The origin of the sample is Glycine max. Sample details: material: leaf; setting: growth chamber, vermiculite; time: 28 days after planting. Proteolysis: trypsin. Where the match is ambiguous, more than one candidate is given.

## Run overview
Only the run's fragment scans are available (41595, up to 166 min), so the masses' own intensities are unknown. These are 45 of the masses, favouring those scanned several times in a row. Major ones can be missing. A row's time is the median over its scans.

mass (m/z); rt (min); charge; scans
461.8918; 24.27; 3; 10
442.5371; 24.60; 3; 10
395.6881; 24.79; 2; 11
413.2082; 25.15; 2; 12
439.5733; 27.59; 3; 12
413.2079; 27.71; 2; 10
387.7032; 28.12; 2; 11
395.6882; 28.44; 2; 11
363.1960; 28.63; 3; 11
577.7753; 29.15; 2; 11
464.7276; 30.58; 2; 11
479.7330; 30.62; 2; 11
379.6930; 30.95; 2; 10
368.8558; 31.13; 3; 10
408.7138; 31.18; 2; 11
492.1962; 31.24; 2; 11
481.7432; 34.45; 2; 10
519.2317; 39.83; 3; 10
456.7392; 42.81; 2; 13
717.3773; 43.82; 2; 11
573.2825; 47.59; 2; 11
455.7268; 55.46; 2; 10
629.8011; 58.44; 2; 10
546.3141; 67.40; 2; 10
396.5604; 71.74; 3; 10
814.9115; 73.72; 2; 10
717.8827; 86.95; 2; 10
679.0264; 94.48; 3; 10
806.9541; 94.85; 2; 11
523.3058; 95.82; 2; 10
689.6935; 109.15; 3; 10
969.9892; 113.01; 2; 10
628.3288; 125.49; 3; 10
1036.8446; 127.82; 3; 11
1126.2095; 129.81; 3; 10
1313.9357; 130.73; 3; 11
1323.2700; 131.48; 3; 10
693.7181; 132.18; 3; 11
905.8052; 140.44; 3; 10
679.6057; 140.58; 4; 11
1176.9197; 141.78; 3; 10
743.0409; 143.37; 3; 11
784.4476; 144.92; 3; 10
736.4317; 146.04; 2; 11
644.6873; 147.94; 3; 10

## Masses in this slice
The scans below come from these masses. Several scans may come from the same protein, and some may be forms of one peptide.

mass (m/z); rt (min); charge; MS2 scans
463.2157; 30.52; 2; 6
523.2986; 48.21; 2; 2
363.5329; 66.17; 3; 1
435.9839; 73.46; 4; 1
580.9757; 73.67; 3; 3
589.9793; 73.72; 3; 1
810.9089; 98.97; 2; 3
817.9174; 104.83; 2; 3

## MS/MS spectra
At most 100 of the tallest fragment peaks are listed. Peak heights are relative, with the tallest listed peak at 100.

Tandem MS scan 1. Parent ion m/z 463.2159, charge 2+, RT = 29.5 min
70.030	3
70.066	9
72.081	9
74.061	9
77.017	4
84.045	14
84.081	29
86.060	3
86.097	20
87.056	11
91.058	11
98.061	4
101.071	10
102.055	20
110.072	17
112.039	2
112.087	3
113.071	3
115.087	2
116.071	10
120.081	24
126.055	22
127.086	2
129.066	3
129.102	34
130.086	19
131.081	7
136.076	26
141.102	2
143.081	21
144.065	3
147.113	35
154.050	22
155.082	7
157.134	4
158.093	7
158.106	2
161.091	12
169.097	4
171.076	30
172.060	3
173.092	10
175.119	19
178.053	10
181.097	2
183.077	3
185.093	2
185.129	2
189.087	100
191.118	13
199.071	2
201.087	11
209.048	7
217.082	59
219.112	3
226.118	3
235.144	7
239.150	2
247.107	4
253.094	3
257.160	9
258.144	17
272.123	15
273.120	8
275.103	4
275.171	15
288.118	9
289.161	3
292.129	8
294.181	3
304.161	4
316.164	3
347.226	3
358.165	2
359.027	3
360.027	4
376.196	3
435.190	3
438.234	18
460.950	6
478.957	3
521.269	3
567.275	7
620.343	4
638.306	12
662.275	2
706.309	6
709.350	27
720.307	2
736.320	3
Ions assigned: {"y1": 147.113, "y2": 275.171, "y3": 438.234, "y4": 567.275, "y6": 709.350, "b2": 217.082, "b3": 288.118, "y1-H2O": 129.102, "y1-NH3": 130.086, "y2-H2O": 257.160, "y2-NH3": 258.144, "b2-H2O": 199.071, "a2": 189.087, "internal-EAA": 272.123, "internal-AAEY": 435.190, "imm E-H2O": 84.045, "imm K-NH3": 84.081, "imm Q": 101.071, "imm E": 102.055, "imm Y": 136.076}
Peptide call: SEAAEYQK
Estimated confidence: 99%

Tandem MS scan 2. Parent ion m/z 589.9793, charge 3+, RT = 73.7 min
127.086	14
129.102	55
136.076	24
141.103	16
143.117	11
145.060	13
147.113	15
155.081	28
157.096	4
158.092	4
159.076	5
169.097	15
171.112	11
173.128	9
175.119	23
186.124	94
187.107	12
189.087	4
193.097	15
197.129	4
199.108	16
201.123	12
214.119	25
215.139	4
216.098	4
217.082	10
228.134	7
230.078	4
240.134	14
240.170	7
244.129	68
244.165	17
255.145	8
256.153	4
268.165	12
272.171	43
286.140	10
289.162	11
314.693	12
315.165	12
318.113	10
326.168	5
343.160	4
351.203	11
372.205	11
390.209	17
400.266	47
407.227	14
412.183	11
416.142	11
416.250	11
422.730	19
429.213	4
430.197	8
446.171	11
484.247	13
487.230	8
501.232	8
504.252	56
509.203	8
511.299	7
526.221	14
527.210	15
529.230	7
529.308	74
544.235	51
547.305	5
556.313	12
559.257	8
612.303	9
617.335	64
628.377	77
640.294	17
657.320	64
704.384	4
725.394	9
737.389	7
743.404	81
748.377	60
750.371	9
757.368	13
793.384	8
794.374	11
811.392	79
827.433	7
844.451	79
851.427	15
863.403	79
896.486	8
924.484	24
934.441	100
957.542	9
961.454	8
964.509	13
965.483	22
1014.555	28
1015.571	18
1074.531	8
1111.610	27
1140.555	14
Ions assigned: {"y1": 175.119, "y2": 272.171, "y3": 400.266, "y4": 529.308, "y5": 628.377, "y5^2": 314.693, "y6": 743.404, "y6^2": 372.205, "y7": 844.451, "y7^2": 422.730, "y8": 957.542, "y9": 1014.555, "y10": 1111.610, "y10^2": 556.313, "b2": 186.124, "b3": 315.165, "b4": 429.213, "b5": 544.235, "b6": 657.320, "b8": 811.392, "b9": 924.484, "b11": 1140.555, "y1-NH3": 158.092, "y2-NH3": 255.145, "y4-H2O": 511.299, "y4-H2O^2": 256.153, "y6-H2O": 725.394, "y7-NH3": 827.433, "y10-H2O^2": 547.305, "b2-NH3": 169.097, "b4-NH3": 412.183, "b5-H2O": 526.221, "b5-NH3": 527.210, "b6-NH3": 640.294, "b8-H2O": 793.384, "b8-NH3": 794.374, "a9": 896.486, "internal-PG-CO": 127.086, "internal-GL-CO": 143.117, "internal-PG": 155.081, "internal-GL": 171.112, "internal-TD-CO": 189.087, "internal-LT-H2O": 197.129, "internal-LT": 215.139, "internal-TD": 217.082, "internal-ND": 230.078, "internal-LPG": 268.165, "internal-DLP": 326.168, "internal-NDL": 343.160, "internal-GEND": 416.142}
Peptide call: KGENDLPGLTDVEKPR
Estimated confidence: 99%

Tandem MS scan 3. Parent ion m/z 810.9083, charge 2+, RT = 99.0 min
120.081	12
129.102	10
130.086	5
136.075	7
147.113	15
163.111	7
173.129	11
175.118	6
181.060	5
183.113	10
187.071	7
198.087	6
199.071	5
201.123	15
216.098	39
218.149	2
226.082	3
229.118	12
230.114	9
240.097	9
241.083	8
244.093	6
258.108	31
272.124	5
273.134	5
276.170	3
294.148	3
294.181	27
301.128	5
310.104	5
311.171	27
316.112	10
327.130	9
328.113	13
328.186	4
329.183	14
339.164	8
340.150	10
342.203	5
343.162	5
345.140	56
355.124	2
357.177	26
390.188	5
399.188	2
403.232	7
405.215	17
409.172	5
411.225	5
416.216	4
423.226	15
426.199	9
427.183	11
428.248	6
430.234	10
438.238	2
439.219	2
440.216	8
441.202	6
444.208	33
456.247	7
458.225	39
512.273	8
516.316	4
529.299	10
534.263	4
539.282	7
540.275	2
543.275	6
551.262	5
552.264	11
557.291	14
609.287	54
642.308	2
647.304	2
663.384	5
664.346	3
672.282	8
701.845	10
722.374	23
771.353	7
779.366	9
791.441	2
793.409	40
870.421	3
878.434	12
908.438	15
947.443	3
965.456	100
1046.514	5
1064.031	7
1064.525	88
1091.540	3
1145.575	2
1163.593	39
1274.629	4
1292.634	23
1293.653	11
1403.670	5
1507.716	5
Ions assigned: {"y1": 147.113, "y2": 294.181, "y3": 423.226, "y4": 552.264, "y5": 609.287, "y6": 722.374, "y7": 793.409, "y8": 908.438, "y9": 965.456, "y10": 1064.525, "y11": 1163.593, "y12": 1292.634, "y14": 1507.716, "b2": 201.123, "b3": 329.183, "b4": 458.225, "b5": 557.291, "y1-H2O": 129.102, "y1-NH3": 130.086, "y2-H2O": 276.170, "y3-H2O": 405.215, "y9-H2O": 947.443, "y10-H2O": 1046.514, "y11-H2O": 1145.575, "y12-H2O": 1274.629, "y13-NH3": 1403.670, "y13-H2O^2": 701.845, "b2-H2O": 183.113, "b3-H2O": 311.171, "b4-H2O": 440.216, "b4-NH3": 441.202, "b5-H2O": 539.282, "a2": 173.129, "a5": 529.299, "internal-DA": 187.071, "internal-SQ-H2O": 198.087, "internal-SQ": 216.098, "internal-EV": 229.118, "internal-QE-CO": 230.114, "internal-QE-H2O": 240.097, "internal-GDA": 244.093, "internal-QE": 258.108, "internal-VGD": 272.124, "internal-GEE": 316.112, "internal-SQE-H2O": 327.130, "internal-EVV": 328.186, "internal-QEV-H2O": 339.164, "internal-VGDA": 343.162, "internal-SQE": 345.140, "internal-QEV": 357.177, "internal-SQEV": 444.208, "internal-QEVV": 456.247, "imm F": 120.081}
Peptide call: ISQEVVGDALGEEFK
Estimated confidence: 99%

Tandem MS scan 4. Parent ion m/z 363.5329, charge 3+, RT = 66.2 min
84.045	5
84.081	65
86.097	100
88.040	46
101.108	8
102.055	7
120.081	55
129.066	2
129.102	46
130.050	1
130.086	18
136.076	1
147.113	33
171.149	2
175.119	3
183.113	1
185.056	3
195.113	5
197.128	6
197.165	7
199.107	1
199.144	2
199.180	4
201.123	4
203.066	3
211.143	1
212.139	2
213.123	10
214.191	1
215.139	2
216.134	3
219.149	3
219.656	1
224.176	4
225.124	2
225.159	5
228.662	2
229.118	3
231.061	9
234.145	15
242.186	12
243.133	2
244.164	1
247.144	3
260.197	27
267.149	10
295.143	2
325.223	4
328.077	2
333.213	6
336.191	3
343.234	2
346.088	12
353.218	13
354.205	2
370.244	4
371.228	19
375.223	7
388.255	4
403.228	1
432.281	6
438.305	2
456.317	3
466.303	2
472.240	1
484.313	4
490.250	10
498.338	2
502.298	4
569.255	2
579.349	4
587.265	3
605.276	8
Ions assigned: {"y1": 147.113, "y2": 260.197, "y3": 375.223, "y4": 490.250, "y5": 605.276, "b2": 242.186, "b3": 371.228, "b4": 484.313, "y1-H2O": 129.102, "y1-NH3": 130.086, "y4-H2O": 472.240, "y5-H2O": 587.265, "b2-H2O": 224.176, "b2-NH3": 225.159, "b3-H2O": 353.218, "b3-NH3": 354.205, "b4-H2O": 466.303, "b4-NH3^2": 234.145, "a1": 101.108, "a2": 214.191, "a3": 343.234, "a4": 456.317, "internal-ID-CO": 201.123, "internal-DD-CO": 203.066, "internal-LE-CO": 215.139, "internal-LE-H2O": 225.124, "internal-ID": 229.118, "internal-DD": 231.061, "internal-LE": 243.133, "internal-DDD": 346.088, "imm E-H2O": 84.045, "imm K-NH3": 84.081, "imm L/I": 86.097, "imm D": 88.040, "imm E": 102.055}
Peptide call: KLEIDDDLK
Estimated confidence: 99%

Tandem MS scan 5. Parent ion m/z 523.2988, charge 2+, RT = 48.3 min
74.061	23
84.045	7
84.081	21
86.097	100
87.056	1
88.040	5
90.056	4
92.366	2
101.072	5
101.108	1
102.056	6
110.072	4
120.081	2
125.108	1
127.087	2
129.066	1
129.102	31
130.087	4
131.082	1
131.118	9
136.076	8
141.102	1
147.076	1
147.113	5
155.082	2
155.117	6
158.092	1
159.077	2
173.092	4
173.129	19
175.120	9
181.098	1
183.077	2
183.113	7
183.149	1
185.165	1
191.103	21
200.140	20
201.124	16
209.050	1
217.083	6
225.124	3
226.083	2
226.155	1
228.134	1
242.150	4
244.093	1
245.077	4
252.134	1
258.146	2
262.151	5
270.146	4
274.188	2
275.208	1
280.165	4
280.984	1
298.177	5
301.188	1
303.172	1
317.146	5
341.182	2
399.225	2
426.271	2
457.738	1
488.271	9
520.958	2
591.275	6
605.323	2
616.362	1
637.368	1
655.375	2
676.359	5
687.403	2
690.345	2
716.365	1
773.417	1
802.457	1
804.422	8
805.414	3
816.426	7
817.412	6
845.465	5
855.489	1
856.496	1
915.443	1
Ions assigned: {"y1": 90.056, "y2": 191.103, "y5": 488.271, "y6": 616.362, "y7": 687.403, "y9": 845.465, "b2": 201.124, "b7": 655.375, "b9": 855.489, "y2-H2O": 173.092, "b2-H2O": 183.113, "b3-H2O": 270.146, "b4-H2O": 341.182, "b7-H2O": 637.368, "a2": 173.129, "internal-SA-CO": 131.082, "internal-SA": 159.077, "internal-AK": 200.140, "internal-KP": 226.155, "internal-PTV-H2O": 280.165, "internal-PTV": 298.177, "internal-SSAA": 317.146, "internal-PTVT": 399.225, "internal-KPTV": 426.271, "imm T": 74.061, "imm K-NH3": 84.081, "imm L/I": 86.097, "imm K": 101.108}
Peptide call: LSSAAKPTVTA
Estimated confidence: 99%

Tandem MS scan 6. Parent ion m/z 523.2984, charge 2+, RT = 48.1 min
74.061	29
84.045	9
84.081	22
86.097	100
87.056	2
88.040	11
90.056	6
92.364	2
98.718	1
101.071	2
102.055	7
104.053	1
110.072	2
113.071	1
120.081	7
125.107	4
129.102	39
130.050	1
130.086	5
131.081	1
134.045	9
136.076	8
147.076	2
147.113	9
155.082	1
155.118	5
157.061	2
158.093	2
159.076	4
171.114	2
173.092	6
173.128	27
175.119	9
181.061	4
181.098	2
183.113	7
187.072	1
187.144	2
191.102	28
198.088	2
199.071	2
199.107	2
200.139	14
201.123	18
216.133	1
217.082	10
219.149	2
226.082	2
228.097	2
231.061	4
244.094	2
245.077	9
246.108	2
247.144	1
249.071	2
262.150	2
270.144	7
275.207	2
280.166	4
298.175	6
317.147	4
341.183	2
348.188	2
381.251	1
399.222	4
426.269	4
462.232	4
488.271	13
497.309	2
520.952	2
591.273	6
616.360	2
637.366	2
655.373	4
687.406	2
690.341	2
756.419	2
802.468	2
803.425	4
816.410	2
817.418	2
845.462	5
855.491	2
The same precursor as scan 5 and at about the same time. Recurring here: that scan's b7, b9, y1, y2, y5, y6, y7 and y9.
Ions assigned: {"y1": 90.056, "y2": 191.102, "y5": 488.271, "y6": 616.360, "y7": 687.406, "y9": 845.462, "b2": 201.123, "b7": 655.373, "b8": 756.419, "b9": 855.491, "y2-H2O": 173.092, "b2-H2O": 183.113, "b3-H2O": 270.144, "b4-H2O": 341.183, "b7-H2O": 637.366, "a2": 173.128, "internal-SA-CO": 131.081, "internal-SA": 159.076, "internal-PT-CO": 171.114, "internal-PT-H2O": 181.098, "internal-PT": 199.107, "internal-AK": 200.139, "internal-SSA-H2O": 228.097, "internal-SSA": 246.108, "internal-PTV-H2O": 280.166, "internal-PTV": 298.175, "internal-SSAA": 317.147, "internal-PTVT": 399.222, "internal-KPTV": 426.269, "imm T": 74.061, "imm K-NH3": 84.081, "imm L/I": 86.097}
Peptide call: LSSAAKPTVTA
Estimated confidence: 99%

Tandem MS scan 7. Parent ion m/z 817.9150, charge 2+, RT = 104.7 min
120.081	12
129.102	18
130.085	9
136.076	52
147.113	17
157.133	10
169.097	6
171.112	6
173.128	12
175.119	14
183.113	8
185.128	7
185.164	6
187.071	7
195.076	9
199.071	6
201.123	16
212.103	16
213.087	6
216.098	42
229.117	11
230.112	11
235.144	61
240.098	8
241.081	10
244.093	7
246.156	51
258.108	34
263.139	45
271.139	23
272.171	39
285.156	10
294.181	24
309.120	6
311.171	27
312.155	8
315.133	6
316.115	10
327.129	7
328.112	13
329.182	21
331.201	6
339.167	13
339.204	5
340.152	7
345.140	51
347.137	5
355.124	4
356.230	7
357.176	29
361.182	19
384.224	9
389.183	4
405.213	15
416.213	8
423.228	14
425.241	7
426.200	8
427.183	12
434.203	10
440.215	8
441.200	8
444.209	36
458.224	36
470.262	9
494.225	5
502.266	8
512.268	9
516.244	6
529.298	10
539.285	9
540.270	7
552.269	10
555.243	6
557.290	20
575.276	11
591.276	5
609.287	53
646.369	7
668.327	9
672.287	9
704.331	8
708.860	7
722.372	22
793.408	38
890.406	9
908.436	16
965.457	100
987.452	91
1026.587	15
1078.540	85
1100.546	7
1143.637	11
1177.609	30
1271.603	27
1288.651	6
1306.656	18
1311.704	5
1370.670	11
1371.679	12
Ions assigned: {"y1": 147.113, "y2": 294.181, "y4": 552.269, "y5": 609.287, "y6": 722.372, "y7": 793.408, "y8": 908.436, "y9": 965.457, "y10": 1078.540, "y11": 1177.609, "y12": 1306.656, "b2": 201.123, "b3": 329.182, "b4": 458.224, "b5": 557.290, "y1-H2O": 129.102, "y1-NH3": 130.085, "y3-H2O": 405.213, "y5-H2O": 591.276, "y12-H2O": 1288.651, "y13-H2O^2": 708.860, "b2-H2O": 183.113, "b3-H2O": 311.171, "b3-NH3": 312.155, "b4-H2O": 440.215, "b4-NH3": 441.200, "b5-H2O": 539.285, "b5-NH3": 540.270, "a2": 173.128, "a5": 529.298, "internal-GDA": 244.093, "internal-GEE": 316.115, "internal-SQE-H2O": 327.129, "internal-QEV-H2O": 339.167, "internal-SQE": 345.140, "internal-QEV": 357.176, "internal-SQEV": 444.209, "internal-QEVL": 470.262, "imm F": 120.081}
Peptide call: ISQEVLGDALGEEFK
Estimated confidence: 50%
Competing matches: ISQEVIGDALGEEFK, 50%
Further peaks fit a co-eluting peptide: VYVGNLPWEVDDAR [z=2] - y1 175.119, y2 246.156, b2 263.139, y3 361.182, y5 575.276, y8 987.452, y11 1271.603, y12 1370.670

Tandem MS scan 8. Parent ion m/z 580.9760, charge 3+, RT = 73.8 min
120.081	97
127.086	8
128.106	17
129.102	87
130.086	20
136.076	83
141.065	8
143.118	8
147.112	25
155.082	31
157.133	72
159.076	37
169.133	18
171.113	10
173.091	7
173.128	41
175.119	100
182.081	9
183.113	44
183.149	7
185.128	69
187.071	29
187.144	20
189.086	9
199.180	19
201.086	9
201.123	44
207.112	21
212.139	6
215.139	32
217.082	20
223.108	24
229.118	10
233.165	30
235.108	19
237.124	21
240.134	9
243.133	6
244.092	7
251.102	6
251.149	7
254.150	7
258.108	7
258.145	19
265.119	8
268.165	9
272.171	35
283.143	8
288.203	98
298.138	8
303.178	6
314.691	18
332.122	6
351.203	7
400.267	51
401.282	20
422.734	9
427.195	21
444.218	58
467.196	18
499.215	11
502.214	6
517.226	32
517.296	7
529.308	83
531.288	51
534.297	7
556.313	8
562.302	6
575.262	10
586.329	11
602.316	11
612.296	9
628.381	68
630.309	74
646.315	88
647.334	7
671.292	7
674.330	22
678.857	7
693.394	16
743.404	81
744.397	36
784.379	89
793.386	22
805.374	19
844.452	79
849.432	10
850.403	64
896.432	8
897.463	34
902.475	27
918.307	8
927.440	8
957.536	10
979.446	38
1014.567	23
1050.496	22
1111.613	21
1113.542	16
Ions assigned: {"y1": 175.119, "y2": 272.171, "y3": 400.267, "y4": 529.308, "y5": 628.381, "y5^2": 314.691, "y6": 743.404, "y7": 844.452, "y7^2": 422.734, "y8": 957.536, "y9": 1014.567, "y10": 1111.613, "y10^2": 556.313, "b5": 517.226, "b6": 630.309, "b8": 784.379, "b9": 897.463, "b11": 1113.542, "b3-NH3": 298.138, "b5-H2O": 499.215, "b6-H2O": 612.296, "a6": 602.316, "internal-LPG": 268.165}
Peptide call: KGESDLPGLTDVEKPR
Estimated confidence: 99%

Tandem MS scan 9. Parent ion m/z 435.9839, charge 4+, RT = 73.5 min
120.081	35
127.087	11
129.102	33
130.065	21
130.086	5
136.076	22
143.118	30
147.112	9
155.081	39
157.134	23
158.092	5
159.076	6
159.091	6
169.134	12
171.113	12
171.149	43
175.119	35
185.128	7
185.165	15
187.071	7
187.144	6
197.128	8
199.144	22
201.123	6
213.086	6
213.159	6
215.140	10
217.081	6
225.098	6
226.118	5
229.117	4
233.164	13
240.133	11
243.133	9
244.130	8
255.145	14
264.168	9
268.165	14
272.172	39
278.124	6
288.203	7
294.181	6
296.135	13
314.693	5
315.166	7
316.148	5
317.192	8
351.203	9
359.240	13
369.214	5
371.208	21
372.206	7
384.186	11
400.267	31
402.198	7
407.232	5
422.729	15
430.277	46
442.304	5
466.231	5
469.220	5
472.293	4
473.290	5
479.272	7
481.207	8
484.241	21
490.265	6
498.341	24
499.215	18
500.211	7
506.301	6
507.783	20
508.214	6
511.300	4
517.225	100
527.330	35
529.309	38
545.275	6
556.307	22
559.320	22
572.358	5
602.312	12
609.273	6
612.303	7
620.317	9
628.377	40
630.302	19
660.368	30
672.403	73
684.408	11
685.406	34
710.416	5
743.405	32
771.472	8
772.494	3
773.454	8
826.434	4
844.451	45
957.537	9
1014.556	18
The same neutral mass as scan 8, at another charge and at about the same time. The peaks in common include scan 8's y5, y5^2, y6, y7, y7^2, y8, y9 and y10^2.
Ions assigned: {"y1": 175.119, "y2": 272.172, "y3": 400.267, "y4": 529.309, "y5": 628.377, "y5^2": 314.693, "y6": 743.405, "y6^2": 372.206, "y7": 844.451, "y7^2": 422.729, "y8": 957.537, "y8^2": 479.272, "y9": 1014.556, "y9^2": 507.783, "y10^2": 556.307, "y10^3": 371.208, "b3": 315.166, "b4": 402.198, "b5": 517.225, "y1-NH3": 158.092, "y2-NH3": 255.145, "y4-H2O": 511.300, "y7-H2O": 826.434, "b4-H2O": 384.186, "b5-H2O": 499.215, "b6-H2O": 612.303, "internal-LPG": 268.165, "internal-SDL": 316.148, "internal-PGLT": 369.214, "internal-PGLTD": 484.241}
Peptide call: KGESDLPGLTDVEKPR
Estimated confidence: 99%
Further peaks fit a co-eluting peptide: VVLELAAR [z=2] - b2 199.144, y3 317.192, y4 430.277, y5 559.320, y6 672.403, y7 771.472

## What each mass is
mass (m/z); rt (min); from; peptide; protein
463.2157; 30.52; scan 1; SEAAEYQK; 40S ribosomal protein S6 (C6T4P7)
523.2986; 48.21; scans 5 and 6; LSSAAKPTVTA; 40S ribosomal protein S6 (C6T4P7)
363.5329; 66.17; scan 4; KLEIDDDLK; 40S ribosomal protein S6 (C6T4P7)
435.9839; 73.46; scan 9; KGESDLPGLTDVEKPR; 40S ribosomal protein S6 (C6T4P7)
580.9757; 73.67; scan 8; KGESDLPGLTDVEKPR; 40S ribosomal protein S6 (C6T4P7)
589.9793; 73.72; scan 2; KGENDLPGLTDVEKPR; a variant or close relative of 40S ribosomal protein S6 (C6T4P7)
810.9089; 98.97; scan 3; ISQEVVGDALGEEFK; a variant or close relative of 40S ribosomal protein S6 (C6T4P7)
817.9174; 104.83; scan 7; ISQEVLGDALGEEFK (I or L uncertain); 40S ribosomal protein S6 (C6T4P7)

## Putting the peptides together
- Scans 1, 2, 3, 4, 5, 6, 7, 8 and 9: 7 peptides of 40S ribosomal protein S6 (LOC100786559, C6T4P7) or of its close relatives.